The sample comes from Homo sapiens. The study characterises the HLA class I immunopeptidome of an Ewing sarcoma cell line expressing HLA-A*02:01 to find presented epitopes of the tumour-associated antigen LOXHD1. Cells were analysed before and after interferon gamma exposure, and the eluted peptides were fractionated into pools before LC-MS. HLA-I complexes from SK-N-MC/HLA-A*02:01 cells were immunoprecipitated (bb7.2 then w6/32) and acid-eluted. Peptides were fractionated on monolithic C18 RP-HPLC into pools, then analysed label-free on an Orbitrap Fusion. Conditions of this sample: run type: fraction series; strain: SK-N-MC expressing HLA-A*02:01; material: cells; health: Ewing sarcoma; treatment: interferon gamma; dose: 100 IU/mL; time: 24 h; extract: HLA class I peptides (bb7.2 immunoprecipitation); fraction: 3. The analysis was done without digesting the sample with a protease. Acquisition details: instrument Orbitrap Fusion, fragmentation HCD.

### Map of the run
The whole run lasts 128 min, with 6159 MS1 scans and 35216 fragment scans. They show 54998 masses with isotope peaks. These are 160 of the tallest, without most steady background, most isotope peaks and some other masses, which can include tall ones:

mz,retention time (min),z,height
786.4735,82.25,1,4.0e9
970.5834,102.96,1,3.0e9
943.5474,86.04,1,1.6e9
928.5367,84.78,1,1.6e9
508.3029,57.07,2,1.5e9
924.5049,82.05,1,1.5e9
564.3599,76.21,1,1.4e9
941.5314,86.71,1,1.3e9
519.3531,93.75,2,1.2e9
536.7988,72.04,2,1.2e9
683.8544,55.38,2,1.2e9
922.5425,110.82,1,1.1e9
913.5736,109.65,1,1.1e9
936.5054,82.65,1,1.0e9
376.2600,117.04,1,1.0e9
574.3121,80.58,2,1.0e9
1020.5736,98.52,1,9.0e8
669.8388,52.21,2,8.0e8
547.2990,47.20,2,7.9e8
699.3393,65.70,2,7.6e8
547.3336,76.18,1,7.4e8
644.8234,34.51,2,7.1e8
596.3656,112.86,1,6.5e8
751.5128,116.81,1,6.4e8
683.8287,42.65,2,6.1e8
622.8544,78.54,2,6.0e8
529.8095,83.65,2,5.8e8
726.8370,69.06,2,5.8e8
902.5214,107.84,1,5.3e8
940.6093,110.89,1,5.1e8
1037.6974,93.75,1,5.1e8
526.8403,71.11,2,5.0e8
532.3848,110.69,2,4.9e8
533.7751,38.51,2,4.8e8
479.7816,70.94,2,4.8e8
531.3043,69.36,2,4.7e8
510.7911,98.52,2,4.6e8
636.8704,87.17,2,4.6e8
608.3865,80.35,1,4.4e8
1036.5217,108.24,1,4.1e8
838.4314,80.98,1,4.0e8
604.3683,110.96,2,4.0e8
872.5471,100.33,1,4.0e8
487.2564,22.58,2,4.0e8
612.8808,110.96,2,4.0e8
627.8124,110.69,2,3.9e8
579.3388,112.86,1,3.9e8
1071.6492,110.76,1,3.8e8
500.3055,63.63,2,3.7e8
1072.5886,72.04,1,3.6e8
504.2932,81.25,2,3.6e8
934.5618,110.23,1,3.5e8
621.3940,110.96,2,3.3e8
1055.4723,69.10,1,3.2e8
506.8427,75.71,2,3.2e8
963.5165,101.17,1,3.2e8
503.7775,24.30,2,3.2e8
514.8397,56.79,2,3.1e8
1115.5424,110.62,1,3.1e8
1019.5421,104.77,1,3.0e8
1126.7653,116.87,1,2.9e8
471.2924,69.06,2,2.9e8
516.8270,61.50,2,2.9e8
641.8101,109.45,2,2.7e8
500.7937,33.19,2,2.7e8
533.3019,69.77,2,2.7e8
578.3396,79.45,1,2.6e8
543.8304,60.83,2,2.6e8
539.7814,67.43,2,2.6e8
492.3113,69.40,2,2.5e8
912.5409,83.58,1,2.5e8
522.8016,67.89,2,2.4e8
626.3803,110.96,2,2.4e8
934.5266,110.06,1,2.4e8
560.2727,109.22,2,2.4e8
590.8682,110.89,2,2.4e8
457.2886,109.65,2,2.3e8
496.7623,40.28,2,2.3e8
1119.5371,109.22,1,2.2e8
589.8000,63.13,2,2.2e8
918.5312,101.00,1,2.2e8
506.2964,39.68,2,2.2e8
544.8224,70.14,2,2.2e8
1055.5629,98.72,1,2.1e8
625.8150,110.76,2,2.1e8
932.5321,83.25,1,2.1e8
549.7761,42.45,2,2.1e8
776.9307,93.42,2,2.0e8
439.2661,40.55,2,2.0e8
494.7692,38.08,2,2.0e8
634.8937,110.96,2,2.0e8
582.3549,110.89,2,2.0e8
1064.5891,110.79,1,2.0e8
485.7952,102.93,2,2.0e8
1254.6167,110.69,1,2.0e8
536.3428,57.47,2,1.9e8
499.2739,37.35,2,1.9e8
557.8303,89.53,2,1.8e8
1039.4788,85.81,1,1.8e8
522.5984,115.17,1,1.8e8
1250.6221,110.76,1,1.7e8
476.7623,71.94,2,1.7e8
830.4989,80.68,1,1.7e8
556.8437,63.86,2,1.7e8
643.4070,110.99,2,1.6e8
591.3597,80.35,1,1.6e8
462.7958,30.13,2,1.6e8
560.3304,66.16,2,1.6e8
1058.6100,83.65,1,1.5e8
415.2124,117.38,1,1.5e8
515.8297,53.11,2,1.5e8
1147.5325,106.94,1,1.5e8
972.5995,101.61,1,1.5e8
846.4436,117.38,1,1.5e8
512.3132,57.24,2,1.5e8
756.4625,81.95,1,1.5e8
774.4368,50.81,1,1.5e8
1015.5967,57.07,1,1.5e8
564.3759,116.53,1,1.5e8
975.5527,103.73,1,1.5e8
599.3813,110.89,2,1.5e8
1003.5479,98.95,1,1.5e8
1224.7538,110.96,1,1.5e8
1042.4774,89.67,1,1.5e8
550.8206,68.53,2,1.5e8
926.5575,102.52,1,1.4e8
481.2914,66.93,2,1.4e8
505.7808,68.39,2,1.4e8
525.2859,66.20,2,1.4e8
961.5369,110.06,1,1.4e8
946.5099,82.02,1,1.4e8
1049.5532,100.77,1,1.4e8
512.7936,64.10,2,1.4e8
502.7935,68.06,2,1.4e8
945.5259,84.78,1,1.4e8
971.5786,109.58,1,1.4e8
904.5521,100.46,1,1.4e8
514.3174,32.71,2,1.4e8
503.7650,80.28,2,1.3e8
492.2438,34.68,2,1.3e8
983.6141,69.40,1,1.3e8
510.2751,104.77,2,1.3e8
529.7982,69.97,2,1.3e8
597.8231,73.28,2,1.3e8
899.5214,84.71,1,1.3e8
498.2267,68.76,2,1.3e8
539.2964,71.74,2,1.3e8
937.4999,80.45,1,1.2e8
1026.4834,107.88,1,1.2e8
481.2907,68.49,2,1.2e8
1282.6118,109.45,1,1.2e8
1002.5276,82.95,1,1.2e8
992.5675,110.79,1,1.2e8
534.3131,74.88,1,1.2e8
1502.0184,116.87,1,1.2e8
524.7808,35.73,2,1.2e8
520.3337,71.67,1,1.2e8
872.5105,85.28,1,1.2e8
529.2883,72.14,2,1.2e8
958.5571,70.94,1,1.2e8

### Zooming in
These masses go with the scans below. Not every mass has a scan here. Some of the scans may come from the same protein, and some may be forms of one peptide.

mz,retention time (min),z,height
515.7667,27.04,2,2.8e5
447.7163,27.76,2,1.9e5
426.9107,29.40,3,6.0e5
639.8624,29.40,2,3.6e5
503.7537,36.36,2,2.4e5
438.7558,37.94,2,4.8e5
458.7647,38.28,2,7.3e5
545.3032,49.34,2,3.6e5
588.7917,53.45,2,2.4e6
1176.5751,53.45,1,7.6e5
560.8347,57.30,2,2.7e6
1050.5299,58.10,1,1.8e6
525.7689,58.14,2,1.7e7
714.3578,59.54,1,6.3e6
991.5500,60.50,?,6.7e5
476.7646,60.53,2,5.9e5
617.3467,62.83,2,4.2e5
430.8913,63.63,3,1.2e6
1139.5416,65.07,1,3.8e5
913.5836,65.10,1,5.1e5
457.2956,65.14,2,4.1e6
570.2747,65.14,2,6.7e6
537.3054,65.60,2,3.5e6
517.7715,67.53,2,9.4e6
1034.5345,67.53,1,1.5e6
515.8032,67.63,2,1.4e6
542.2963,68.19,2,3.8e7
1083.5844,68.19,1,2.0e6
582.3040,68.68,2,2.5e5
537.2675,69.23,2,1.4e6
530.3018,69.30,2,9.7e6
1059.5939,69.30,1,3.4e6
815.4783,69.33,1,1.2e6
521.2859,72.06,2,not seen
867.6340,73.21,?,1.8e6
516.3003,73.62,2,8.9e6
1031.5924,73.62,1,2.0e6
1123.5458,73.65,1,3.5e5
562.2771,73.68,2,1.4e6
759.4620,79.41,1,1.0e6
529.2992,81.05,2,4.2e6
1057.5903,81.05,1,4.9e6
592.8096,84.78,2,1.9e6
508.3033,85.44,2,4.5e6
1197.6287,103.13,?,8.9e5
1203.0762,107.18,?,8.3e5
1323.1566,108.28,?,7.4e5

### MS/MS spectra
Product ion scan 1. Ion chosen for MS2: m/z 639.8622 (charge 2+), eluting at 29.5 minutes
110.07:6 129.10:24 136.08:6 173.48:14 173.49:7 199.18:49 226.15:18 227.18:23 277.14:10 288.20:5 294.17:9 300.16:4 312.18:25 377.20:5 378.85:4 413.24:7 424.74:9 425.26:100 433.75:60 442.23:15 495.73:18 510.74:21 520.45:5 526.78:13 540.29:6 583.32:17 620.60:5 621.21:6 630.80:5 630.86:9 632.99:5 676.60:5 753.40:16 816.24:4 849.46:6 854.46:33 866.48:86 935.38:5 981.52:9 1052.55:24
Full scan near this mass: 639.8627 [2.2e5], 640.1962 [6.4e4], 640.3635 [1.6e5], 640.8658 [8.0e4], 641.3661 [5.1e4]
Rank 1: IIADPKTDHRL
P(correct): 99%
Protein: RNA transcription, translation and transport factor protein (RTRAF, Q9Y224)
Assigned peaks: 288.20: y2, 425.26: y3, 540.29: y4, 866.48: y7, 433.75: y7^2, 981.52: y8, 1052.55: y9, 526.78: y9^2, 583.32: y10^2, 227.18: b2, 413.24: b4, 854.46: b8, 849.46: y7-17, 424.74: y7-18^2, 199.18: a2, 630.86: precursor-18^2, 226.15: internal PK, 294.17: internal HR, 300.16: internal IAD, 442.23: internal DPKT, 110.07: immonium H

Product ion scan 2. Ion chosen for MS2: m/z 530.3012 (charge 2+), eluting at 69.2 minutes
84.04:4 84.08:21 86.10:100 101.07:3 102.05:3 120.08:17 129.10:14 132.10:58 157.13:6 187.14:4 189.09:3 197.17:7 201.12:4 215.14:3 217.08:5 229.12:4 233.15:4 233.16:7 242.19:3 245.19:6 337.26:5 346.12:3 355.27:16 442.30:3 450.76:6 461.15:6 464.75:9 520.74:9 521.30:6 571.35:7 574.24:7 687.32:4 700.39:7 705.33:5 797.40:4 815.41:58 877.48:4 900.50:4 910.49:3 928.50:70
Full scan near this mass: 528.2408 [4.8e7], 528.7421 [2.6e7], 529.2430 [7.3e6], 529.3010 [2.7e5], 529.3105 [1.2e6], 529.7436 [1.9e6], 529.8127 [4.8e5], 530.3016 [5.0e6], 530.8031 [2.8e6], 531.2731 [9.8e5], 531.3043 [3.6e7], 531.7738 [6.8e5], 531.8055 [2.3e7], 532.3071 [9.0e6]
Rank 1: KLISEEDLL
P(correct): 99%
Protein: Myc proto-oncogene protein (MYC, P01106)
Assigned peaks: 132.10: y1, 245.19: y2, 705.33: y6, 242.19: b2, 355.27: b3, 442.30: b4, 571.35: b5, 700.39: b6, 815.41: b7, 928.50: b8, 464.75: b8^2, 687.32: y6-18, 337.26: b3-18, 797.40: b7-18, 910.49: b8-18, 900.50: a8, 521.30: precursor-18^2, 189.09: internal SE-28, 201.12: internal IS, 217.08: internal SE, 229.12: internal DL, 346.12: internal SEE, 461.15: internal SEED, 84.04: immonium E-18, 84.08: immonium K-17, 86.10: immonium L/I, 102.05: immonium E

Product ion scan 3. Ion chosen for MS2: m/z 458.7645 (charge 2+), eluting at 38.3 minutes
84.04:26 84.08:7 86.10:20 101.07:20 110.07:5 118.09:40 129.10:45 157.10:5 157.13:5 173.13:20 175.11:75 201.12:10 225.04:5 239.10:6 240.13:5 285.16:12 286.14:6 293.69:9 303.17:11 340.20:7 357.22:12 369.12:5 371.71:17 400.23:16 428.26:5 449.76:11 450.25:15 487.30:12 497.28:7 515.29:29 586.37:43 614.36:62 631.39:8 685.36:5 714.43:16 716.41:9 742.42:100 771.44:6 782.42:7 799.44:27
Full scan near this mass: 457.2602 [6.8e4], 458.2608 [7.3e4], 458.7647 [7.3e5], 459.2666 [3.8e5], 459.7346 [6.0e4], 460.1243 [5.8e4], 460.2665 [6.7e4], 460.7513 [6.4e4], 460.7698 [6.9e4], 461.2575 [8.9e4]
Rank 1: SLRASVQGV
P(correct): 99%
Protein: Mis18-binding protein 1 (MIS18BP1, Q6P0N0)
Assigned peaks: 118.09: y1, 175.11: y2, 303.17: y3, 716.41: y7, 201.12: b2, 357.22: b3, 428.26: b4, 515.29: b5, 614.36: b6, 742.42: b7, 371.71: b7^2, 799.44: b8, 400.23: b8^2, 157.10: y2-18, 285.16: y3-18, 286.14: y3-17, 340.20: b3-17, 497.28: b5-18, 782.42: b8-17, 173.13: a2, 487.30: a5, 586.37: a6, 714.43: a7, 771.44: a8, 449.76: precursor-18^2, 450.25: precursor-17^2, 84.04: immonium Q-17, 86.10: immonium L/I, 101.07: immonium Q

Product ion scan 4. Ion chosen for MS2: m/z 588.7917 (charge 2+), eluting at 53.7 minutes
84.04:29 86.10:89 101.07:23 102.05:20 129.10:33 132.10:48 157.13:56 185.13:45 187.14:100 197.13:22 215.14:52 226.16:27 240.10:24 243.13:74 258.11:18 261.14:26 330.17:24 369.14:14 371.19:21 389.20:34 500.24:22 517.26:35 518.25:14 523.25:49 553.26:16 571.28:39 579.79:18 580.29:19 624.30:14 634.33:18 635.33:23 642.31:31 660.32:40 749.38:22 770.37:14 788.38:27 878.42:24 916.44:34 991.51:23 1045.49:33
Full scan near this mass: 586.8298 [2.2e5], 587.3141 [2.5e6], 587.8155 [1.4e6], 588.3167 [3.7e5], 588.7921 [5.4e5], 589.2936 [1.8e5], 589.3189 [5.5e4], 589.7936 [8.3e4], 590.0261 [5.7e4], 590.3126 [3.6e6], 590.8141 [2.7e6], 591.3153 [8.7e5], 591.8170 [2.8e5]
Rank 1: TLDSTAAQQEL
P(correct): 99%
Protein: Myosin-9 (MYH9, P35579)
Assigned peaks: 132.10: y1, 261.14: y2, 389.20: y3, 517.26: y4, 215.14: b2, 330.17: b3, 518.25: b5, 660.32: b7, 788.38: b8, 916.44: b9, 1045.49: b10, 243.13: y2-18, 371.19: y3-18, 197.13: b2-18, 500.24: b5-18, 571.28: b6-18, 642.31: b7-18, 770.37: b8-18, 187.14: a2, 579.79: precursor-18^2, 580.29: precursor-17^2, 240.10: internal QE-18, 258.11: internal QE, 84.04: immonium E-18, 86.10: immonium L/I, 101.07: immonium Q, 102.05: immonium E

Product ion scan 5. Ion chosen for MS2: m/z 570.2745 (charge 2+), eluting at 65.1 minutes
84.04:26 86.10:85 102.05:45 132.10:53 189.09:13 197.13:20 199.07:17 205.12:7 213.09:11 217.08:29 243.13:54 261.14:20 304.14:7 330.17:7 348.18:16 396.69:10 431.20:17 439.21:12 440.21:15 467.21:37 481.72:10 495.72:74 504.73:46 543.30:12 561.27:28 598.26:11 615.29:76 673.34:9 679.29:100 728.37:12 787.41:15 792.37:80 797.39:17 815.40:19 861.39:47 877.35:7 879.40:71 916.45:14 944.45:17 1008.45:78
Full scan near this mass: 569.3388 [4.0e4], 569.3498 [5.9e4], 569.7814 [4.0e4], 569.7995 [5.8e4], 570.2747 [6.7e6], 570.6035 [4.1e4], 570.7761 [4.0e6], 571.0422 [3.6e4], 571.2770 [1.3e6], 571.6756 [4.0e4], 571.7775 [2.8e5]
Rank 1: RM[Oxidation]YPDLSEL
P(correct): 99%
Protein: Nuclear pore complex protein Nup155 (NUP155, O75694)
Assigned peaks: 132.10: y1, 261.14: y2, 348.18: y3, 673.34: y6, 304.14: b2, 467.21: b3, 679.29: b5, 792.37: b6, 396.69: b6^2, 879.40: b7, 440.21: b7^2, 1008.45: b8, 504.73: b8^2, 243.13: y2-18, 330.17: y3-18, 615.29: b5-64, 728.37: b6-64, 815.40: b7-64, 861.39: b7-18, 431.20: b7-18^2, 944.45: b8-64, 495.72: b8-18^2, 439.21: a3, 561.27: precursor-18^2, 189.09: internal SE-28, 199.07: internal SE-18, 213.09: internal PD, 217.08: internal SE, 84.04: immonium E-18, 86.10: immonium L/I, 102.05: immonium E

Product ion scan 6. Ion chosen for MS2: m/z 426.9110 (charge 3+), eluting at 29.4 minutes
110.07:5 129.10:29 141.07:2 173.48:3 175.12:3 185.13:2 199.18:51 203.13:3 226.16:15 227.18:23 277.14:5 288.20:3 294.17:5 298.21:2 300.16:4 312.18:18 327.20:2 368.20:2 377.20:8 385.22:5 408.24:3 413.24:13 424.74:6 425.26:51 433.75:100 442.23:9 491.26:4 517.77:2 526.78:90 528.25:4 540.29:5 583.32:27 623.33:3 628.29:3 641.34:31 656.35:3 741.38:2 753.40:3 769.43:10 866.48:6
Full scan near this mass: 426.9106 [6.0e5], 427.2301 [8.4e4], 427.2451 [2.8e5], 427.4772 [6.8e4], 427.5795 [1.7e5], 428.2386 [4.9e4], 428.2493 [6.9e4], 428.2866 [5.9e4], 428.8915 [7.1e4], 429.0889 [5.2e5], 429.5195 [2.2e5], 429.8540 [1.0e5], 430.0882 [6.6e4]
The same neutral mass as scan 1, in a different charge state and at about the same time. The peaks in common include that scan's b4, y2, y3, y4, y7, y7^2, y9^2 and y10^2.
Rank 1: IIADPKTDHRL
P(correct): 99%
Protein: RNA transcription, translation and transport factor protein (RTRAF, Q9Y224)
Assigned peaks: 288.20: y2, 425.26: y3, 540.29: y4, 641.34: y5, 769.43: y6, 385.22: y6^2, 866.48: y7, 433.75: y7^2, 491.26: y8^2, 526.78: y9^2, 583.32: y10^2, 227.18: b2, 298.21: b3, 413.24: b4, 408.24: y3-17, 623.33: y5-18, 424.74: y7-18^2, 517.77: y9-18^2, 199.18: a2, 185.13: internal IA, 226.16: internal PK, 294.17: internal HR, 300.16: internal IAD, 327.20: internal PKT, 442.23: internal DPKT, 110.07: immonium H

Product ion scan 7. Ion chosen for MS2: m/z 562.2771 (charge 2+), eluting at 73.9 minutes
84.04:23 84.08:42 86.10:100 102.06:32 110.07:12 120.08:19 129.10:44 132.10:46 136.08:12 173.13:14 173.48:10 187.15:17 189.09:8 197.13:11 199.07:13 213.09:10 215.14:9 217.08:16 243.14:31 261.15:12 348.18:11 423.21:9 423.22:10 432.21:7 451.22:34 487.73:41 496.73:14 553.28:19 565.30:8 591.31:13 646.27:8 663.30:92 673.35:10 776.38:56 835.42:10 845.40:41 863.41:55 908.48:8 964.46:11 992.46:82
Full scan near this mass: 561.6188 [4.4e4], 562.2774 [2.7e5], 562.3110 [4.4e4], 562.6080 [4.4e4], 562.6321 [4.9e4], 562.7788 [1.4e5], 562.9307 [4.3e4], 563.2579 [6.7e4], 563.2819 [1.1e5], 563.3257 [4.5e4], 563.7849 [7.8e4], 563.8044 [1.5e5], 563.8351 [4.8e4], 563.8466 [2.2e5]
Against scan 5, the neutral mass is about 15.99 Da lighter. The peaks in common include scan 5's y1, y2, y3 and y6. Shifted by that mass, divided by the ion's charge: scan 5's b3 to 451.22, b5 to 663.30, b6 to 776.38, b7 to 863.41, b7^2 to 432.21.
Rank 1: RMYPDLSEL
P(correct): 99%
Protein: Nuclear pore complex protein Nup155 (NUP155, O75694)
Assigned peaks: 132.10: y1, 261.15: y2, 348.18: y3, 673.35: y6, 451.22: b3, 663.30: b5, 776.38: b6, 863.41: b7, 432.21: b7^2, 992.46: b8, 496.73: b8^2, 243.14: y2-18, 646.27: b5-17, 845.40: b7-18, 423.21: b7-18^2, 487.73: b8-18^2, 423.22: a3, 835.42: a7, 964.46: a8, 553.28: precursor-18^2, 189.09: internal SE-28, 199.07: internal SE-18, 213.09: internal PD, 217.08: internal SE, 84.04: immonium E-18, 86.10: immonium L/I, 102.06: immonium E, 136.08: immonium Y

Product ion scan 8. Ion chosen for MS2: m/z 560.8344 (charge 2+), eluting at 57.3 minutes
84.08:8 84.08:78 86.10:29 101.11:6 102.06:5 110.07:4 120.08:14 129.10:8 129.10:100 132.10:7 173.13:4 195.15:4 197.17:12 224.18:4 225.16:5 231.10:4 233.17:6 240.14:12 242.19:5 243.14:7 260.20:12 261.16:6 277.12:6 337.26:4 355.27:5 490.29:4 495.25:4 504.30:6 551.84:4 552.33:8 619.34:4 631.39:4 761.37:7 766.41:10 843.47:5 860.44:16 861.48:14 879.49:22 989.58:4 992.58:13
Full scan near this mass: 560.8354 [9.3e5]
Rank 1: KLLFETEKI
P(correct): 99%
Protein: dTDP-D-glucose 4,6-dehydratase (TGDS, O95455)
Assigned peaks: 132.10: y1, 260.20: y2, 490.29: y4, 619.34: y5, 766.41: y6, 879.49: y7, 992.58: y8, 242.19: b2, 355.27: b3, 631.39: b5, 861.48: b7, 989.58: b8, 224.18: b2-18, 225.16: b2-17, 337.26: b3-18, 843.47: b7-18, 101.11: a1, 551.84: precursor-18^2, 552.33: precursor-17^2, 84.08: immonium K-17, 86.10: immonium L/I, 102.06: immonium E, 120.08: immonium F

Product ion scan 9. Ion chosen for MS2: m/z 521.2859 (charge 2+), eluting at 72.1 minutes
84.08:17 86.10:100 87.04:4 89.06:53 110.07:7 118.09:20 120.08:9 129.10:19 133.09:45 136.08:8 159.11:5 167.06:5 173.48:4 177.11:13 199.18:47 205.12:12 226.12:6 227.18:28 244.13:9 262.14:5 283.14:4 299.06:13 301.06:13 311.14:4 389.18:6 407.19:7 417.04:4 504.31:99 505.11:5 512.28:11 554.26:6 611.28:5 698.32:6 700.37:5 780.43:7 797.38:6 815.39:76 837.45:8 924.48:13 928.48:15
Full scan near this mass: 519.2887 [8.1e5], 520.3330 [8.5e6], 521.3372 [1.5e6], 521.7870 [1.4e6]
Rank 1: LLDKYFGSV
P(correct): 99%
Protein: AP-1 complex subunit sigma-1A (AP1S1, P61966) (or a close relative)
Assigned peaks: 118.09: y1, 205.12: y2, 262.14: y3, 700.37: y6, 815.39: y7, 928.48: y8, 227.18: b2, 780.43: b6, 837.45: b7, 924.48: b8, 244.13: y3-18, 554.26: y5-18, 797.38: y7-18, 199.18: a2, 512.28: precursor-18^2, 283.14: internal YF-28, 311.14: internal YF, 407.19: internal DKY, 84.08: immonium K-17, 86.10: immonium L/I, 120.08: immonium F, 136.08: immonium Y

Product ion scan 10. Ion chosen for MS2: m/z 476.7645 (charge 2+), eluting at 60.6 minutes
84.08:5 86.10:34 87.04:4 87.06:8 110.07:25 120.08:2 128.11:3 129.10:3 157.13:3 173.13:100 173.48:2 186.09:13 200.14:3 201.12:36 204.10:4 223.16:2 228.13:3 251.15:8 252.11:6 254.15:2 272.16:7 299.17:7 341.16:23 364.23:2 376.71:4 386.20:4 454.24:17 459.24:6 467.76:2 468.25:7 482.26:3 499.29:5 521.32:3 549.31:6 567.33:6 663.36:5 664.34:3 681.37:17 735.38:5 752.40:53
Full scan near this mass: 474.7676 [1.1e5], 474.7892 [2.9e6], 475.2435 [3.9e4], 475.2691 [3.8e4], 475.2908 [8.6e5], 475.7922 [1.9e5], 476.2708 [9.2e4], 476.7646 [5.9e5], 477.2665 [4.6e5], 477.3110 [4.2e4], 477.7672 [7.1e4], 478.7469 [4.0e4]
Rank 1: SLANILHNA
P(correct): 99%
Protein: Tetratricopeptide repeat protein 17 (TTC17, Q96AE7)
Assigned peaks: 204.10: y2, 341.16: y3, 454.24: y4, 567.33: y5, 681.37: y6, 752.40: y7, 376.71: y7^2, 201.12: b2, 272.16: b3, 386.20: b4, 499.29: b5, 186.09: y2-18, 664.34: y6-17, 735.38: y7-17, 254.15: b3-18, 482.26: b5-17, 173.13: a2, 467.76: precursor-18^2, 468.25: precursor-17^2, 200.14: internal NI-28, 223.16: internal LH-28, 228.13: internal NI, 251.15: internal LH, 252.11: internal HN, 299.17: internal LAN, 364.23: internal ILH, 86.10: immonium L/I, 87.06: immonium N, 110.07: immonium H

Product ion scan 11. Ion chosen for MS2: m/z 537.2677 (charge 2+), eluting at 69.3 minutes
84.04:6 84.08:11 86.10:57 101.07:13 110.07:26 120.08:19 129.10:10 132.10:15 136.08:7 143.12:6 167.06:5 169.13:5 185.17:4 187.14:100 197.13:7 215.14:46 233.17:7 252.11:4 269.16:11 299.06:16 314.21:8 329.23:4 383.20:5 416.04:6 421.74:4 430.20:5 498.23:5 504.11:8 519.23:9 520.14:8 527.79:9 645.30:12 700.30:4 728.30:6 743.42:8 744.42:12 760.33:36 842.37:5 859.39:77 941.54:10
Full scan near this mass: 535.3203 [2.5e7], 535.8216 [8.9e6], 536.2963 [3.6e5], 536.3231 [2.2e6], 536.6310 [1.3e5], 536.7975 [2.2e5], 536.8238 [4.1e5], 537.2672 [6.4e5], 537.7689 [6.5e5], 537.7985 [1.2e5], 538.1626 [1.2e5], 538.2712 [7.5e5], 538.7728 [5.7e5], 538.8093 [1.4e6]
Rank 1: TLVDFDNHL
P(correct): 99%
Protein: ER membrane protein complex subunit 8 (EMC8, O43402)
Assigned peaks: 132.10: y1, 269.16: y2, 383.20: y3, 498.23: y4, 645.30: y5, 760.33: y6, 859.39: y7, 430.20: y7^2, 215.14: b2, 314.21: b3, 842.37: y7-17, 197.13: b2-18, 187.14: a2, 252.11: internal NH, 86.10: immonium L/I, 110.07: immonium H, 120.08: immonium F

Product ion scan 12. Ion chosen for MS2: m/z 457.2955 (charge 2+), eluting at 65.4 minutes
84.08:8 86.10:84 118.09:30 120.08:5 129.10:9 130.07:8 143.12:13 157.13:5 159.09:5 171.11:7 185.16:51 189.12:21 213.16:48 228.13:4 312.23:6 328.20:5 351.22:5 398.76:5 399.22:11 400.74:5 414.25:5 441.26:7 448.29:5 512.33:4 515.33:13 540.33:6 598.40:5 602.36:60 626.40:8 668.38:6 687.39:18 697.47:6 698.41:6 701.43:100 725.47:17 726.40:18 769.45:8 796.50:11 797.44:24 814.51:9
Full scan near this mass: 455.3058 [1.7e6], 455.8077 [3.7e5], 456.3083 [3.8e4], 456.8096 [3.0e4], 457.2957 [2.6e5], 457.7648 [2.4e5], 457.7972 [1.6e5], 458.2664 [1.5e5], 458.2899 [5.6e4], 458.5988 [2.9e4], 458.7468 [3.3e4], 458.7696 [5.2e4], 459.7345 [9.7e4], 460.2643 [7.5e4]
Rank 1: VLVSGLRGL
P(correct): 99%
Protein: Ubiquitin-like modifier-activating enzyme 1 (UBA1, P22314)
Assigned peaks: 189.12: y2, 515.33: y5, 602.36: y6, 701.43: y7, 351.22: y7^2, 814.51: y8, 213.16: b2, 312.23: b3, 725.47: b7, 171.11: y2-18, 328.20: y3-17, 796.50: y8-18, 398.76: y8-18^2, 185.16: a2, 697.47: a7, 448.29: precursor-18^2, 414.25: internal SGLR, 86.10: immonium L/I

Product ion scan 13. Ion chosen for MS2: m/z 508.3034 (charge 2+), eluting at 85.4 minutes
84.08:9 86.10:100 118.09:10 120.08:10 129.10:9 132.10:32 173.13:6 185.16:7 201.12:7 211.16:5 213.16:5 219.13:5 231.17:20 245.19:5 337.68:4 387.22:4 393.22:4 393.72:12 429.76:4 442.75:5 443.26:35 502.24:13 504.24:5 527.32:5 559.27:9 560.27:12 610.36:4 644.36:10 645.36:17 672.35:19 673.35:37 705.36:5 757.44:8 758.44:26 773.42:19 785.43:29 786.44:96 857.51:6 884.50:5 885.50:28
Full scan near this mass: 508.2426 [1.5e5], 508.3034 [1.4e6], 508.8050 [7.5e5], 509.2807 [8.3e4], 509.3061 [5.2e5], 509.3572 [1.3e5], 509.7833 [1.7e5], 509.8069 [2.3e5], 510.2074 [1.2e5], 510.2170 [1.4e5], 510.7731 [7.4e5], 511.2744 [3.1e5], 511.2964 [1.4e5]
Rank 1: RVMDGLLVI
P(correct): 99%
Protein: Exosome complex component RRP45 (EXOSC9, Q06265)
Assigned peaks: 132.10: y1, 231.17: y2, 387.22: b3, 502.24: b4, 559.27: b5, 672.35: b6, 785.43: b7, 393.22: b7^2, 884.50: b8, 442.75: b8^2, 213.16: y2-18, 644.36: a6, 757.44: a7, 86.10: immonium L/I

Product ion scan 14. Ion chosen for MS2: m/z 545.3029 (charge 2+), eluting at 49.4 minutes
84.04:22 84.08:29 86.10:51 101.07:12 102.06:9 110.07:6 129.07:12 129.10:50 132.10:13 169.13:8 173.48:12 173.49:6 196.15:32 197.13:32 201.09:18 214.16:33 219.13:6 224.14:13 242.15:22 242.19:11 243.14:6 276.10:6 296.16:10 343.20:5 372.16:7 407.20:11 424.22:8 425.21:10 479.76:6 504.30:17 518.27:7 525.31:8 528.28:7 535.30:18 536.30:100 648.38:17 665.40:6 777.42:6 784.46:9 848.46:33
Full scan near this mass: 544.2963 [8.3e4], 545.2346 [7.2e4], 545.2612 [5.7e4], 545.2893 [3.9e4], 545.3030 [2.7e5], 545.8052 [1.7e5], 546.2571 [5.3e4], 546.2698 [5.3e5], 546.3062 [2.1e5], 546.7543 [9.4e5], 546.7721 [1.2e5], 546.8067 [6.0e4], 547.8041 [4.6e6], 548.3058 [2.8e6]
Rank 1: QIAELKM[Oxidation]QL
P(correct): 99%
Protein: Myosin-9 (MYH9, P35579) (or a close relative)
Assigned peaks: 132.10: y1, 407.20: y3, 535.30: y4, 648.38: y5, 777.42: y6, 848.46: y7, 242.15: b2, 479.76: b8^2, 243.14: y2-17, 343.20: y3-64, 518.27: y4-17, 784.46: y7-64, 224.14: b2-18, 296.16: b3-17, 424.22: b4-18, 425.21: b4-17, 665.40: b6-18, 101.07: a1, 214.16: a2, 536.30: precursor-18^2, 201.09: internal AE, 242.19: internal LK, 276.10: internal M[Oxidation]Q, 84.04: immonium E-18, 84.08: immonium K-17, 86.10: immonium L/I, 102.06: immonium E

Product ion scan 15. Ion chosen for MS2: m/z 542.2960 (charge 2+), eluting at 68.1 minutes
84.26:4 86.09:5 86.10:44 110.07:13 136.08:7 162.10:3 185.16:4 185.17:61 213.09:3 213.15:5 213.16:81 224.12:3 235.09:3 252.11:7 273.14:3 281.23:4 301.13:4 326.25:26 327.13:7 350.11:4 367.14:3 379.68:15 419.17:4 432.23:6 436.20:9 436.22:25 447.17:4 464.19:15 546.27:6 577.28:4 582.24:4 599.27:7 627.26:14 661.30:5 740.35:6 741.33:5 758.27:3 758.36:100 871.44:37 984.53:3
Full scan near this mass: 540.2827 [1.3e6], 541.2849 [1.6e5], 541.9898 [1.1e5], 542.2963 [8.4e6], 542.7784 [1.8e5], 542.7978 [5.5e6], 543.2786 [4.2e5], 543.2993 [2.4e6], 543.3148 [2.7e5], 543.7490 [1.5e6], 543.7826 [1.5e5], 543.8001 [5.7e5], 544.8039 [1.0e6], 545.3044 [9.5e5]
Rank 1: VLLPDNHYL
P(correct): 99%
Protein: Green fluorescent protein (GFP, P42212, Aequorea victoria)
Assigned peaks: 432.23: y3, 546.27: y4, 661.30: y5, 758.36: y6, 379.68: y6^2, 871.44: y7, 436.22: y7^2, 984.53: y8, 213.16: b2, 326.25: b3, 740.35: y6-18, 741.33: y6-17, 185.17: a2, 213.09: internal PD, 224.12: internal NH-28, 252.11: internal NH, 273.14: internal HY-28, 301.13: internal HY, 327.13: internal PDN, 367.14: internal DNH, 464.19: internal PDNH, 627.26: internal PDNHY, 86.10: immonium L/I, 110.07: immonium H, 136.08: immonium Y

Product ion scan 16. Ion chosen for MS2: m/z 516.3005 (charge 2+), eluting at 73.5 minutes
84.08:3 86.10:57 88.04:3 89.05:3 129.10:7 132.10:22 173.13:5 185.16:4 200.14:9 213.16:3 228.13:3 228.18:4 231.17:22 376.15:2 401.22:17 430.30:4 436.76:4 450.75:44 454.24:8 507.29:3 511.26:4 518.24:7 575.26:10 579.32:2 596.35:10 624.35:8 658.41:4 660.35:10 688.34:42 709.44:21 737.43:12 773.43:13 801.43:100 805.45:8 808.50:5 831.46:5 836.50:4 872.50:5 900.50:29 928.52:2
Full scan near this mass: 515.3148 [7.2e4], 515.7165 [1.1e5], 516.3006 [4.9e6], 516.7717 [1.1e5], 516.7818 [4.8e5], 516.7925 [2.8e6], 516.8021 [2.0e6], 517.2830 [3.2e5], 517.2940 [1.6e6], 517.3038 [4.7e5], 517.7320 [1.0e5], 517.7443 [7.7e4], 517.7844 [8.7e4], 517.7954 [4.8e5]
Relative to scan 13, this peptide measures about 15.99 Da heavier. Recurring here: that scan's y1 and y2. Moved by the same mass, divided by the ion's charge: scan 13's b4 to 518.24, b5 to 575.26, b6 to 688.34, b7 to 801.43, b7^2 to 401.22.
Rank 1: RVM[Oxidation]DGLLVI
P(correct): 99%
Protein: Exosome complex component RRP45 (EXOSC9, Q06265)
Assigned peaks: 132.10: y1, 231.17: y2, 518.24: b4, 575.26: b5, 688.34: b6, 801.43: b7, 401.22: b7^2, 900.50: b8, 450.75: b8^2, 213.16: y2-18, 454.24: b4-64, 511.26: b5-64, 624.35: b6-64, 737.43: b7-64, 836.50: b8-64, 228.18: a2, 660.35: a6, 773.43: a7, 872.50: a8, 507.29: precursor-18^2, 86.10: immonium L/I, 88.04: immonium D

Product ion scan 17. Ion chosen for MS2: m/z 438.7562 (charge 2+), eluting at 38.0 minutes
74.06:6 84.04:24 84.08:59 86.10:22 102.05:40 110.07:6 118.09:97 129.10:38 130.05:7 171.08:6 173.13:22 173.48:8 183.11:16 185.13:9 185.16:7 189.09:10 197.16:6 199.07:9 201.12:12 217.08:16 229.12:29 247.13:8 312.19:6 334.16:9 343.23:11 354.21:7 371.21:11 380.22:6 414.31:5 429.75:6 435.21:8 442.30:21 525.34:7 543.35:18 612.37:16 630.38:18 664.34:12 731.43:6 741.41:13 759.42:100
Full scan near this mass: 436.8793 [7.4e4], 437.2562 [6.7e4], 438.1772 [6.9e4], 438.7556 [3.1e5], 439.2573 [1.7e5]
Rank 1: KITVTSEV
P(correct): 99%
Protein: Large ribosomal subunit protein eL22 (RPL22, P35268)
Assigned peaks: 118.09: y1, 247.13: y2, 334.16: y3, 435.21: y4, 343.23: b3, 442.30: b4, 543.35: b5, 630.38: b6, 759.42: b7, 380.22: b7^2, 229.12: y2-18, 525.34: b5-18, 612.37: b6-18, 741.41: b7-18, 371.21: b7-18^2, 414.31: a4, 731.43: a7, 429.75: precursor-18^2, 171.08: internal TS-18, 173.13: internal TV-28, 183.11: internal TV-18, 189.09: internal TS, 199.07: internal SE-18, 201.12: internal TV, 217.08: internal SE, 74.06: immonium T, 84.04: immonium E-18, 84.08: immonium K-17, 86.10: immonium L/I, 102.05: immonium E

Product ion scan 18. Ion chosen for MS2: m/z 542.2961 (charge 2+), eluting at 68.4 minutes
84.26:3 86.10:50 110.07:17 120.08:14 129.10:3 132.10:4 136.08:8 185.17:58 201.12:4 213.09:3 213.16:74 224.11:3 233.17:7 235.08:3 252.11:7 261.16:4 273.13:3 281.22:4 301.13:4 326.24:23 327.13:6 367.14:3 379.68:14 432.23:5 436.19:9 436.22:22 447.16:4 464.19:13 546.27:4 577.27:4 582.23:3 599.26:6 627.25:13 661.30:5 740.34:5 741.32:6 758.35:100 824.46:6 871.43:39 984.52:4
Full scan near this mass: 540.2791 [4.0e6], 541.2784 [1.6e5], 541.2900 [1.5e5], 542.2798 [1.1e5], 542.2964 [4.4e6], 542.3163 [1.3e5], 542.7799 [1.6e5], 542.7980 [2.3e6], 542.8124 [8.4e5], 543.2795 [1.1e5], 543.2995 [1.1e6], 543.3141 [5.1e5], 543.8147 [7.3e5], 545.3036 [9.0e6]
Same precursor as scan 15 and at about the same time. Recurring here: that scan's y3, y4, y5, y6, y6^2, y7, y7^2 and y8.
Rank 1: VLLPDNHYL
P(correct): 99%
Protein: Green fluorescent protein (GFP, P42212, Aequorea victoria)
Assigned peaks: 132.10: y1, 432.23: y3, 546.27: y4, 661.30: y5, 758.35: y6, 379.68: y6^2, 871.43: y7, 436.22: y7^2, 984.52: y8, 213.16: b2, 326.24: b3, 740.34: y6-18, 741.32: y6-17, 185.17: a2, 213.09: internal PD, 224.11: internal NH-28, 252.11: internal NH, 273.13: internal HY-28, 301.13: internal HY, 327.13: internal PDN, 367.14: internal DNH, 464.19: internal PDNH, 627.25: internal PDNHY, 86.10: immonium L/I, 110.07: immonium H, 136.08: immonium Y

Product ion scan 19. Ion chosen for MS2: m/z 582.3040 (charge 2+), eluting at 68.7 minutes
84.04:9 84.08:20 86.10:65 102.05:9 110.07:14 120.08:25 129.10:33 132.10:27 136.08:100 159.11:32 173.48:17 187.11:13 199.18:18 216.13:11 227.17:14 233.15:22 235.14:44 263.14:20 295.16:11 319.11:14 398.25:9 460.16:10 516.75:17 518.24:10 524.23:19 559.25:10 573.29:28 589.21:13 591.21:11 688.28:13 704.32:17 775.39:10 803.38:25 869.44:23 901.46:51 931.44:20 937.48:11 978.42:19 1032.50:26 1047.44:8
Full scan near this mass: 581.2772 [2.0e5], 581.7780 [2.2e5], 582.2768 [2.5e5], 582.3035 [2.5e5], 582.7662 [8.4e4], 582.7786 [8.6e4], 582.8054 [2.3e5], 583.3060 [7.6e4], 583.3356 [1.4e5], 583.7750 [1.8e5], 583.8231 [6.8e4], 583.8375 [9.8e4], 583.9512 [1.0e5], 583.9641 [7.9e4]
Rank 1: YVSKYIDYI
P(correct): 90%
Protein: Probable E3 ubiquitin-protein ligase HERC6 (HERC6, Q8IVU3)
Assigned peaks: 132.10: y1, 295.16: y2, 901.46: y7, 263.14: b2, 869.44: b7, 1032.50: b8, 516.75: b8^2, 235.14: a2, 573.29: precursor-18^2, 159.11: internal VS-28, 187.11: internal VS, 216.13: internal SK, 84.08: immonium K-17, 86.10: immonium L/I, 136.08: immonium Y
Looks chimeric with: RTMEWVQTI/2 at m/z 582.30, with 233.15: y2, 518.24: b4, 704.32: b5, 775.39: y6, 803.38: b6, 931.44: b7

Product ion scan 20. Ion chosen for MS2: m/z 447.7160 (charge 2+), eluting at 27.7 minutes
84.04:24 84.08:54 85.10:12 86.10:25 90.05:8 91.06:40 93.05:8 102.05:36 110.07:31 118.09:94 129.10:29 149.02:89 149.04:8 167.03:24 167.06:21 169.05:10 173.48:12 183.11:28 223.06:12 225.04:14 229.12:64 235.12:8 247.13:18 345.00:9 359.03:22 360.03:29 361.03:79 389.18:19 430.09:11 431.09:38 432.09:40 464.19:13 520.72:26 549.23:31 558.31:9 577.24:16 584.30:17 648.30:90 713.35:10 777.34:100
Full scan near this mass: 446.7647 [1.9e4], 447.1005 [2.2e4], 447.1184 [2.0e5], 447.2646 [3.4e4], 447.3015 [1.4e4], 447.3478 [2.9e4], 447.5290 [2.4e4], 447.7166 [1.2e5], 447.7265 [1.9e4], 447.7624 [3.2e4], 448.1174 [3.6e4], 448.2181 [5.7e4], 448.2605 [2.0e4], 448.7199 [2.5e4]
Rank 1: KM[Oxidation]DTGVEV
P(correct): 90%
Protein: Exosome complex component RRP45 (EXOSC9, Q06265)
Assigned peaks: 118.09: y1, 247.13: y2, 549.23: b5, 648.30: b6, 777.34: b7, 389.18: b7^2, 229.12: y2-18, 584.30: b6-64, 713.35: b7-64, 84.04: immonium E-18, 84.08: immonium K-17, 102.05: immonium E

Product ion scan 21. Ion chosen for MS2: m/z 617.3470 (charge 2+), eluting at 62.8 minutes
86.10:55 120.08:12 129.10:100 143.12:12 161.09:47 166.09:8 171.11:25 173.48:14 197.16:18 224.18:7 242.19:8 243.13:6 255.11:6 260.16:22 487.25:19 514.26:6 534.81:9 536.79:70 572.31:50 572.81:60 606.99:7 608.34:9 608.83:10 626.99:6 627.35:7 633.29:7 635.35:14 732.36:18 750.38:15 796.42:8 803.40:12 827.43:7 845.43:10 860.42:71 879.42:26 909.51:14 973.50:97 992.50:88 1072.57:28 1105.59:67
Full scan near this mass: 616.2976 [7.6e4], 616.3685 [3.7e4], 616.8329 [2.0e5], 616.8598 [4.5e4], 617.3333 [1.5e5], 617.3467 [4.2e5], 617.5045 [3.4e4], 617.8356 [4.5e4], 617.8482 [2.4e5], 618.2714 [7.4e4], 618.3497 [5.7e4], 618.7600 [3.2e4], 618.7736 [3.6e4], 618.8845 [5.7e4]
Rank 1: KLLEDRIAEF
P(correct): 90%
Also possible: KLLEDRLAEF (5%)
The I/L forms fit the peaks equally well.
Protein: Myosin-9 (MYH9, P35579) (or a close relative)
Assigned peaks for the leading candidate: 166.09: y1, 635.35: y5, 750.38: y6, 879.42: y7, 992.50: y8, 1105.59: y9, 242.19: b2, 534.81: b9^2, 224.18: b2-18, 608.34: precursor-18^2, 608.83: precursor-17^2, 514.26: internal LEDR, 86.10: immonium L/I, 120.08: immonium F
Looks chimeric with: KLM[Oxidation]DEVAGIVAA/2 at m/z 616.83, with 161.09: y2, 260.16: y3, 633.29: b5, 732.36: b6, 803.40: b7, 860.42: b8, 973.50: b9, 1072.57: b10

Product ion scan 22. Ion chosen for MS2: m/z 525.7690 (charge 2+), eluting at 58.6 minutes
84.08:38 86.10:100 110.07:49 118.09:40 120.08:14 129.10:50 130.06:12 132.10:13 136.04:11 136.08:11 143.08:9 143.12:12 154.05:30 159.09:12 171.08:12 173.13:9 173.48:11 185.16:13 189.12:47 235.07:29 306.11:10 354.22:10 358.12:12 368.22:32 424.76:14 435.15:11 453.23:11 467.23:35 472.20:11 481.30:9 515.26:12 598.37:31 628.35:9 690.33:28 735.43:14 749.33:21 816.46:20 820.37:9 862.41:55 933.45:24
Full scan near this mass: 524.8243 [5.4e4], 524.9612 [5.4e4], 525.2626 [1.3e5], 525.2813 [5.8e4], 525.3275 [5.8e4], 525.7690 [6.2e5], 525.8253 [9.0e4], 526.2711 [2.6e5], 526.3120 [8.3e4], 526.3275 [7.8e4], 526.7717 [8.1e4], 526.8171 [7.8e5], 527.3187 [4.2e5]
Rank 1: SM[Oxidation]AEKWIAV
P(correct): 99%
Protein: Probable E3 ubiquitin-protein ligase HERC6 (HERC6, Q8IVU3)
Assigned peaks: 118.09: y1, 189.12: y2, 816.46: y7, 235.07: b2, 306.11: b3, 435.15: b4, 749.33: b6, 862.41: b7, 933.45: b8, 467.23: b8^2, 171.08: b2-64, 515.26: internal AEKW, 84.08: immonium K-17, 86.10: immonium L/I, 159.09: immonium W

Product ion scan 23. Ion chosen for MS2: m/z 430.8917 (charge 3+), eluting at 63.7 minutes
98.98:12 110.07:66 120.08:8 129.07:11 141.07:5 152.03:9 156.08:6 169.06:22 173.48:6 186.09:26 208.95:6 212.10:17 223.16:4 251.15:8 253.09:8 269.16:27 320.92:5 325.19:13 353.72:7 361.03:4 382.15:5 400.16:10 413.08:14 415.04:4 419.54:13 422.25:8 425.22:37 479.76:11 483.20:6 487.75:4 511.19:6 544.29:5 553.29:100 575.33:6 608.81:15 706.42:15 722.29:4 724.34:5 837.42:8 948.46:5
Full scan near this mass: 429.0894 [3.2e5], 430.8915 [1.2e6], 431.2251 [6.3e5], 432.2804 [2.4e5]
Rank 1: GQFDHPNIIHL
P(correct): 99%
Protein: Ephrin type-A receptor 4 (EPHA4, P54764) (or a close relative)
Assigned peaks: 269.16: y2, 706.42: y6, 353.72: y6^2, 422.25: y7^2, 479.76: y8^2, 553.29: y9^2, 186.09: b2, 251.15: y2-18, 544.29: y9-18^2, 608.81: y10-17^2, 169.06: b2-17, 425.22: precursor-17^3, 212.10: internal PN, 253.09: internal DH, 325.19: internal PNI, 400.16: internal FDH, 575.33: internal PNIIH, 110.07: immonium H, 120.08: immonium F

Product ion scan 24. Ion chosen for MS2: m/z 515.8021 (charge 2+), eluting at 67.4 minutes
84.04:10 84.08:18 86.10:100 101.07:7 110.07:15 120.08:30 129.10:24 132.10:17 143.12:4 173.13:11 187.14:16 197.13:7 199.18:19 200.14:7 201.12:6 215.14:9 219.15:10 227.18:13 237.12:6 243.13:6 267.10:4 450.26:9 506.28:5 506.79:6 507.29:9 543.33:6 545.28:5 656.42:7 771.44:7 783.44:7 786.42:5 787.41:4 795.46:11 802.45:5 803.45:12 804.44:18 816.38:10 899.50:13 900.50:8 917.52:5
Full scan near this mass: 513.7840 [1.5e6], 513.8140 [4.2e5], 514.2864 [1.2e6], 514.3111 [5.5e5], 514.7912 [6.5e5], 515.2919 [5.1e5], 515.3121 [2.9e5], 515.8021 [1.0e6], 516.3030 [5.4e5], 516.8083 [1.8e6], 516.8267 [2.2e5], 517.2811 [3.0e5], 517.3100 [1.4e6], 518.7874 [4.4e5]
Rank 1: ILKGMIDQI
P(correct): 99%
Protein: Mis18-binding protein 1 (MIS18BP1, Q6P0N0)
Assigned peaks: 132.10: y1, 804.44: y7, 917.52: y8, 227.18: b2, 543.33: b5, 656.42: b6, 771.44: b7, 899.50: b8, 450.26: b8^2, 243.13: y2-17, 786.42: y7-18, 787.41: y7-17, 900.50: y8-17, 199.18: a2, 507.29: precursor-17^2, 84.04: immonium Q-17, 84.08: immonium K-17, 86.10: immonium L/I, 101.07: immonium Q

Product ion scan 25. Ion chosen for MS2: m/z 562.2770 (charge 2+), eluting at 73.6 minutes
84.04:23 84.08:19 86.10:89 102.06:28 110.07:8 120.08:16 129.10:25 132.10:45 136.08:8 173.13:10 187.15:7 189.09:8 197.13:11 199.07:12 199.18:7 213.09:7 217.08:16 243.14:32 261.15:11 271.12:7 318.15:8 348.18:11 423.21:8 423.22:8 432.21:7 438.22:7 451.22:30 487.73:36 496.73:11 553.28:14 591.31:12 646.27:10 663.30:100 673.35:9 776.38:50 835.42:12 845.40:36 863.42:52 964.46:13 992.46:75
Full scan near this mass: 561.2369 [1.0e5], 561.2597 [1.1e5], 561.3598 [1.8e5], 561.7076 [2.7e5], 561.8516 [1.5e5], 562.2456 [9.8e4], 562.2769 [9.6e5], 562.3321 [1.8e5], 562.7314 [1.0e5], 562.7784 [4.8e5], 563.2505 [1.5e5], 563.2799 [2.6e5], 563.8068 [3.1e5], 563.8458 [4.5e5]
The same precursor as scan 7 and at about the same time. Shared peaks include that scan's b7, b7^2, b8, b8^2, y1, y2, y3 and y6.
Rank 1: RMYPDLSEL
P(correct): 99%
Protein: Nuclear pore complex protein Nup155 (NUP155, O75694)
Assigned peaks: 132.10: y1, 261.15: y2, 348.18: y3, 673.35: y6, 451.22: b3, 663.30: b5, 776.38: b6, 863.42: b7, 432.21: b7^2, 992.46: b8, 496.73: b8^2, 243.14: y2-18, 271.12: b2-17, 646.27: b5-17, 845.40: b7-18, 487.73: b8-18^2, 423.22: a3, 835.42: a7, 964.46: a8, 553.28: precursor-18^2, 189.09: internal SE-28, 199.07: internal SE-18, 213.09: internal PD, 217.08: internal SE, 84.04: immonium E-18, 86.10: immonium L/I, 102.06: immonium E, 136.08: immonium Y

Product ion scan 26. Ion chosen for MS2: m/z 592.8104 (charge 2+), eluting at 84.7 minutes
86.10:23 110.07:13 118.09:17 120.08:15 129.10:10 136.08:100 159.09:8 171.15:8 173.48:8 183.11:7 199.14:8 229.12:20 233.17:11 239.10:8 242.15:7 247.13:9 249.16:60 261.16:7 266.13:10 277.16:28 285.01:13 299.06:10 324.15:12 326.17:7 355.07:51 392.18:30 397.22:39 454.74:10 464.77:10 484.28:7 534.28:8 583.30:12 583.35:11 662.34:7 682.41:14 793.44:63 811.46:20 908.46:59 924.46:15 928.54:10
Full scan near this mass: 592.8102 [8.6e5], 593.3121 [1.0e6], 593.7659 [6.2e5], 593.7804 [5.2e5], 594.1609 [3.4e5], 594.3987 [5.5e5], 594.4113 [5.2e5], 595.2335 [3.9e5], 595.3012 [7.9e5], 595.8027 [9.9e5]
Rank 1: YLDPLWHQL
P(correct): 99%
Protein: DNA repair endonuclease XPF (ERCC4, Q92889)
Assigned peaks: 397.22: y3, 583.30: y4, 793.44: y6, 908.46: y7, 454.74: y7^2, 277.16: b2, 392.18: b3, 242.15: y2-18, 249.16: a2, 229.12: internal LD, 266.13: internal HQ, 324.15: internal WH, 326.17: internal LDP, 534.28: internal PLWH, 662.34: internal PLWHQ, 86.10: immonium L/I, 110.07: immonium H, 136.08: immonium Y, 159.09: immonium W

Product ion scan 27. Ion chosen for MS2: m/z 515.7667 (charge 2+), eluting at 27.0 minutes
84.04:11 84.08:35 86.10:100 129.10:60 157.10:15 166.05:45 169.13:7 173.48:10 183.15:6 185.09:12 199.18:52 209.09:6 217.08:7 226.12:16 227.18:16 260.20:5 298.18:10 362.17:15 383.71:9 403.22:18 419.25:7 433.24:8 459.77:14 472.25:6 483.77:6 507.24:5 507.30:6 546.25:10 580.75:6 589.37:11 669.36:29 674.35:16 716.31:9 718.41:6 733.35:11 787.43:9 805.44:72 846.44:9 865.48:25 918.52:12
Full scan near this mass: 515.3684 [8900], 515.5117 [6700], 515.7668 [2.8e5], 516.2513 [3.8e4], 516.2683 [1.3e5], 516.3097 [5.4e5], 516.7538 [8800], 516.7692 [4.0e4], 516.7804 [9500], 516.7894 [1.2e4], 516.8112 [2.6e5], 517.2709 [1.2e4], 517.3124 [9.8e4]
Rank 1: SPIKDQPVM[Oxidation]
P(correct): 95%
Protein: Fanconi anemia group E protein (FANCE, Q9HB96)
Assigned peaks: 166.05: y1, 362.17: y3, 733.35: y6, 846.44: y7, 472.25: y8^2, 185.09: b2, 298.18: b3, 669.36: b6, 383.71: b7^2, 865.48: b8, 433.24: b8^2, 157.10: a2, 483.77: precursor-64^2, 226.12: internal QP, 84.04: immonium Q-17, 84.08: immonium K-17, 86.10: immonium L/I

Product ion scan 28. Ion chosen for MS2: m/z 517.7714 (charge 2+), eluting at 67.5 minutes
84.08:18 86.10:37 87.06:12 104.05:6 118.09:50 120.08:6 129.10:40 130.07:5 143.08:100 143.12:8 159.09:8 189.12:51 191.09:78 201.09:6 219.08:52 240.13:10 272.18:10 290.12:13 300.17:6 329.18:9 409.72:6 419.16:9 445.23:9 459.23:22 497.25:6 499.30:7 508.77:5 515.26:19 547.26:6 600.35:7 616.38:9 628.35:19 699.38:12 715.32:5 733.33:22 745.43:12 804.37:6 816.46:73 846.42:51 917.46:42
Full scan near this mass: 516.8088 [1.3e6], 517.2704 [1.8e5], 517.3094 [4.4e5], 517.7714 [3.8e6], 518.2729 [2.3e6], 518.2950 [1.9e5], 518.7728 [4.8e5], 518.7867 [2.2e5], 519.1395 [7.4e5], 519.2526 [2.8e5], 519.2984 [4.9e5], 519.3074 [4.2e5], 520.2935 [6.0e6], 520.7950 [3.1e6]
Relative to scan 22, the neutral mass is about 16.00 Da lighter. Shared peaks include that scan's y1, y2 and y7. Shifted by that mass: scan 22's b2 to 219.08, b3 to 290.12, b4 to 419.16, b6 to 733.33, b7 to 846.42.
Rank 1: SMAEKWIAV
P(correct): 99%
Protein: Probable E3 ubiquitin-protein ligase HERC6 (HERC6, Q8IVU3)
Assigned peaks: 118.09: y1, 189.12: y2, 616.38: y5, 745.43: y6, 816.46: y7, 219.08: b2, 290.12: b3, 419.16: b4, 547.26: b5, 733.33: b6, 846.42: b7, 917.46: b8, 459.23: b8^2, 715.32: b6-18, 191.09: a2, 508.77: precursor-18^2, 201.09: internal AE, 272.18: internal WI-28, 300.17: internal WI, 329.18: internal AEK, 499.30: internal KWIA, 515.26: internal AEKW, 84.08: immonium K-17, 86.10: immonium L/I, 104.05: immonium M, 159.09: immonium W

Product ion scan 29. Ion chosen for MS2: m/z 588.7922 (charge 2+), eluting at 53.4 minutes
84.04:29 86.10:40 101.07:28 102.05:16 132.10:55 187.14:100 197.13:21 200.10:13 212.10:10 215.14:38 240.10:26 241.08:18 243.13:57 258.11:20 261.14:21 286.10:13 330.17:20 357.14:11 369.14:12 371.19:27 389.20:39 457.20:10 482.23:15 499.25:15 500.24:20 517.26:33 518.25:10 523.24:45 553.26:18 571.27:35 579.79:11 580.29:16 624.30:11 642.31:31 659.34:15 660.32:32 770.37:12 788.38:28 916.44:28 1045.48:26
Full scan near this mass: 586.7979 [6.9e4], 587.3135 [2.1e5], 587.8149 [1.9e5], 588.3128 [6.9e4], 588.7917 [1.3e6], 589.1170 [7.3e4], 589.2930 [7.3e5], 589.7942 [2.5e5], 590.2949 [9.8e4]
The same precursor as scan 4 and at about the same time. The peaks in common include that scan's b7, b8, b9, b10, y1, y2, y3 and y4.
Rank 1: TLDSTAAQQEL
P(correct): 99%
Protein: Myosin-9 (MYH9, P35579)
Assigned peaks: 132.10: y1, 261.14: y2, 389.20: y3, 517.26: y4, 659.34: y6, 215.14: b2, 330.17: b3, 660.32: b7, 788.38: b8, 916.44: b9, 1045.48: b10, 243.13: y2-18, 371.19: y3-18, 499.25: y4-18, 197.13: b2-18, 500.24: b5-18, 571.27: b6-18, 642.31: b7-18, 770.37: b8-18, 187.14: a2, 579.79: precursor-18^2, 200.10: internal AQ, 240.10: internal QE-18, 258.11: internal QE, 457.20: internal AQQE, 84.04: immonium E-18, 86.10: immonium L/I, 101.07: immonium Q, 102.05: immonium E, 580.29: precursor-18^2 iso1

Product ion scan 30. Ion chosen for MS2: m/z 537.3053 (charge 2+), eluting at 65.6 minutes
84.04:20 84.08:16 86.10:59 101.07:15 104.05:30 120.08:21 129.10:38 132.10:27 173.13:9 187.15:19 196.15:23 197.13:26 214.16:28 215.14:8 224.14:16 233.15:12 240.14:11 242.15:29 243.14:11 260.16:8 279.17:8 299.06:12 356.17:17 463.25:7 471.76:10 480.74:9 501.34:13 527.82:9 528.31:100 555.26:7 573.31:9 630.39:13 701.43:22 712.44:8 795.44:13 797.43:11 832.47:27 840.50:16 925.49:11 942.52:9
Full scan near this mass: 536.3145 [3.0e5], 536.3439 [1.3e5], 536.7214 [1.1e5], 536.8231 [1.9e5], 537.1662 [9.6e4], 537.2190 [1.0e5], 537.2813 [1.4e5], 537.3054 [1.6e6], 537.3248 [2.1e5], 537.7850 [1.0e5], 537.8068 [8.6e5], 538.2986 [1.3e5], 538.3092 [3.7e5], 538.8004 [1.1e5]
Rank 1: QLMAEKLQL
P(correct): 99%
Protein: Myosin-9 (MYH9, P35579)
Assigned peaks: 132.10: y1, 260.16: y2, 501.34: y4, 630.39: y5, 701.43: y6, 832.47: y7, 242.15: b2, 942.52: b8, 471.76: b8^2, 243.14: y2-17, 224.14: b2-18, 356.17: b3-17, 555.26: b5-18, 797.43: b7-17, 925.49: b8-17, 463.25: b8-17^2, 101.07: a1, 214.16: a2, 528.31: precursor-18^2, 84.04: immonium E-18, 84.08: immonium K-17, 86.10: immonium L/I, 104.05: immonium M

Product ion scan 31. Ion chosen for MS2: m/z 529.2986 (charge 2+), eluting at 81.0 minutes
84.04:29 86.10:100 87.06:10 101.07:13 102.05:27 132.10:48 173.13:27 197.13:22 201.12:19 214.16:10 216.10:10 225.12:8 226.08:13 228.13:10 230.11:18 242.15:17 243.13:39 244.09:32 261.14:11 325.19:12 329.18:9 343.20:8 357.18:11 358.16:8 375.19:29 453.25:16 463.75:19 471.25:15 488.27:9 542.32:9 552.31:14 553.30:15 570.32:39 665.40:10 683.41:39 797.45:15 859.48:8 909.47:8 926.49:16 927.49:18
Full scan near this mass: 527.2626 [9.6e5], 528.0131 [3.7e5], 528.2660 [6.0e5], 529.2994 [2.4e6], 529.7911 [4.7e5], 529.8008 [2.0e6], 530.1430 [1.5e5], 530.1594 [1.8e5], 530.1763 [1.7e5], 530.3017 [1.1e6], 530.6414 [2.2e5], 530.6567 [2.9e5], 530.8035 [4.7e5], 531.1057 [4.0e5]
Rank 1: QLTQVINEL
P(correct): 99%
Protein: Regulator of telomere elongation helicase 1 (RTEL1, Q9NZ71)
Assigned peaks: 132.10: y1, 261.14: y2, 375.19: y3, 488.27: y4, 242.15: b2, 343.20: b3, 471.25: b4, 570.32: b5, 683.41: b6, 797.45: b7, 926.49: b8, 243.13: y2-18, 357.18: y3-18, 358.16: y3-17, 225.12: b2-17, 325.19: b3-18, 453.25: b4-18, 552.31: b5-18, 553.30: b5-17, 665.40: b6-18, 909.47: b8-17, 101.07: a1, 214.16: a2, 216.10: internal NE-28, 226.08: internal NE-18, 228.13: internal QV, 230.11: internal TQ, 244.09: internal NE, 329.18: internal TQV, 84.04: immonium E-18, 86.10: immonium L/I, 87.06: immonium N, 102.05: immonium E, 927.49: b8 iso1

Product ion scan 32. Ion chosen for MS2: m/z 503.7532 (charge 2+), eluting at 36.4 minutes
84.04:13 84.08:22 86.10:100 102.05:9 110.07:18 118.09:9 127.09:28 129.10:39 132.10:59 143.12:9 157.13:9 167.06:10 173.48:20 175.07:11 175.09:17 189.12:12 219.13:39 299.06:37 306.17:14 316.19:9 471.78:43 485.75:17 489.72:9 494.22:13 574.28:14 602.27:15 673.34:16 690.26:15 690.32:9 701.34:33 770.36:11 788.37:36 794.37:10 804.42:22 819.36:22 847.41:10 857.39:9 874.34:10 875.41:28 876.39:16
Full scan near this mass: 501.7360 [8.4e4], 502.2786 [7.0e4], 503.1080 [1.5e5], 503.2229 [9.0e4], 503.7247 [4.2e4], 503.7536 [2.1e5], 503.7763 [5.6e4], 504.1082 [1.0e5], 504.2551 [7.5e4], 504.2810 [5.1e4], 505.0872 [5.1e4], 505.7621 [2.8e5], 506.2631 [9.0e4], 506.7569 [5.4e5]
Rank 1: AMNREVSSL
P(correct): 99%
Protein: Myosin-9 (MYH9, P35579)
Assigned peaks: 132.10: y1, 219.13: y2, 306.17: y3, 804.42: y7, 602.27: b5, 701.34: b6, 788.37: b7, 875.41: b8, 770.36: b7-18, 857.39: b8-18, 175.09: a2, 574.28: a5, 673.34: a6, 847.41: a8, 175.07: internal SS, 84.04: immonium E-18, 86.10: immonium L/I, 102.05: immonium E

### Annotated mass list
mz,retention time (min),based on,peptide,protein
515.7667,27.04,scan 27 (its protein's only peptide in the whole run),SPIKDQPVM[Oxidation],FANCE (rests on one peptide)
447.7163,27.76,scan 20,KM[Oxidation]DTGVEV,EXOSC9
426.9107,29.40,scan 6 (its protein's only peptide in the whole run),IIADPKTDHRL,RTRAF (rests on one peptide)
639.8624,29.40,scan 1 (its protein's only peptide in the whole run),IIADPKTDHRL,RTRAF (rests on one peptide)
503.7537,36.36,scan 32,AMNREVSSL,MYH9
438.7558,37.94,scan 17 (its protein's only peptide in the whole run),KITVTSEV,RPL22 (rests on one peptide)
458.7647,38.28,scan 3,SLRASVQGV,MIS18BP1
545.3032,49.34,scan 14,QIAELKM[Oxidation]QL,MYH9 (or a close relative)
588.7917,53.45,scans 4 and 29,TLDSTAAQQEL,MYH9
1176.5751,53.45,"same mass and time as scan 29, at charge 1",TLDSTAAQQEL,MYH9
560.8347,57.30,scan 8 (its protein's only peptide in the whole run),KLLFETEKI,TGDS (rests on one peptide)
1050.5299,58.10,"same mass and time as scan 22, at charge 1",SM[Oxidation]AEKWIAV,HERC6
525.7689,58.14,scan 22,SM[Oxidation]AEKWIAV,HERC6
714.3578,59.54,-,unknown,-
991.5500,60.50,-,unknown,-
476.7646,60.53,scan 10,SLANILHNA,TTC17
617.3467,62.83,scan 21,KLLEDRIAEF,MYH9 (or a close relative)
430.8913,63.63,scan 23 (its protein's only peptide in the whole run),GQFDHPNIIHL,EPHA4 (or a close relative) (rests on one peptide)
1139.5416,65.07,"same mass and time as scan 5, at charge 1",RM[Oxidation]YPDLSEL,NUP155
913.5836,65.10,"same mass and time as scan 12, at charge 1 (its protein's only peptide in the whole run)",VLVSGLRGL,UBA1 (rests on one peptide)
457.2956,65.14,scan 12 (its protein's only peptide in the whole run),VLVSGLRGL,UBA1 (rests on one peptide)
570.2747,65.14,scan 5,RM[Oxidation]YPDLSEL,NUP155
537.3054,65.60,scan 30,QLMAEKLQL,MYH9
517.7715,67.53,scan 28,SMAEKWIAV,HERC6
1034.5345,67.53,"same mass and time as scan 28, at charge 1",SMAEKWIAV,HERC6
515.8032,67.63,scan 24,ILKGMIDQI,MIS18BP1
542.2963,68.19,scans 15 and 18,VLLPDNHYL,GFP
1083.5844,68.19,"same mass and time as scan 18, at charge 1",VLLPDNHYL,GFP
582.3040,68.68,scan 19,YVSKYIDYI,HERC6
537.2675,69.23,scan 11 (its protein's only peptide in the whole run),TLVDFDNHL,EMC8 (rests on one peptide)
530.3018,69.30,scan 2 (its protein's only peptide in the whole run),KLISEEDLL,MYC (rests on one peptide)
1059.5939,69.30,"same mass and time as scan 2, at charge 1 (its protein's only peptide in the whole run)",KLISEEDLL,MYC (rests on one peptide)
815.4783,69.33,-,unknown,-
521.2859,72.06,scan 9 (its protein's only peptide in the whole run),LLDKYFGSV,AP1S1 (or a close relative) (rests on one peptide)
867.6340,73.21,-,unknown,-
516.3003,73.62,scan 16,RVM[Oxidation]DGLLVI,EXOSC9
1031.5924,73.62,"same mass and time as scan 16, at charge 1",RVM[Oxidation]DGLLVI,EXOSC9
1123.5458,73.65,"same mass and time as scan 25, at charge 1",RMYPDLSEL,NUP155
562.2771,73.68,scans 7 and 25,RMYPDLSEL,NUP155
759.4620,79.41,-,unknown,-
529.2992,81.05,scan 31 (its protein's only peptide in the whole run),QLTQVINEL,RTEL1 (rests on one peptide)
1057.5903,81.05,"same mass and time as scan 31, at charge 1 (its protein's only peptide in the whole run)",QLTQVINEL,RTEL1 (rests on one peptide)
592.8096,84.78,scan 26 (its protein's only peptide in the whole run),YLDPLWHQL,ERCC4 (rests on one peptide)
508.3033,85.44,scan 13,RVMDGLLVI,EXOSC9
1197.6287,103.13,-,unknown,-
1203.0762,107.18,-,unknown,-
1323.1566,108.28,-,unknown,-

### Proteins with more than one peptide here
- Scans 3 and 24: 2 peptides of Mis18-binding protein 1 (MIS18BP1, Q6P0N0). These scans cover residues 179-187 and 436-444 of its 1132 residues.
- Scans 4, 14, 21, 29, 30 and 32: 5 peptides of Myosin-9 (MYH9, P35579). These scans cover residues 877-885, 995-1004, 1070-1078, 1151-1161 and 1909-1917 of its 1960 residues. 2 of the peptides could also come from a close relative.
- Scans 13, 16 and 20: 2 peptides of Exosome complex component RRP45 (EXOSC9, Q06265). These scans cover residues 215-223 and 372-379 of its 439 residues.
- Scans 19, 22 and 28: 2 peptides of Probable E3 ubiquitin-protein ligase HERC6 (HERC6, Q8IVU3). These scans cover residues 385-393 and 855-863 of its 1022 residues.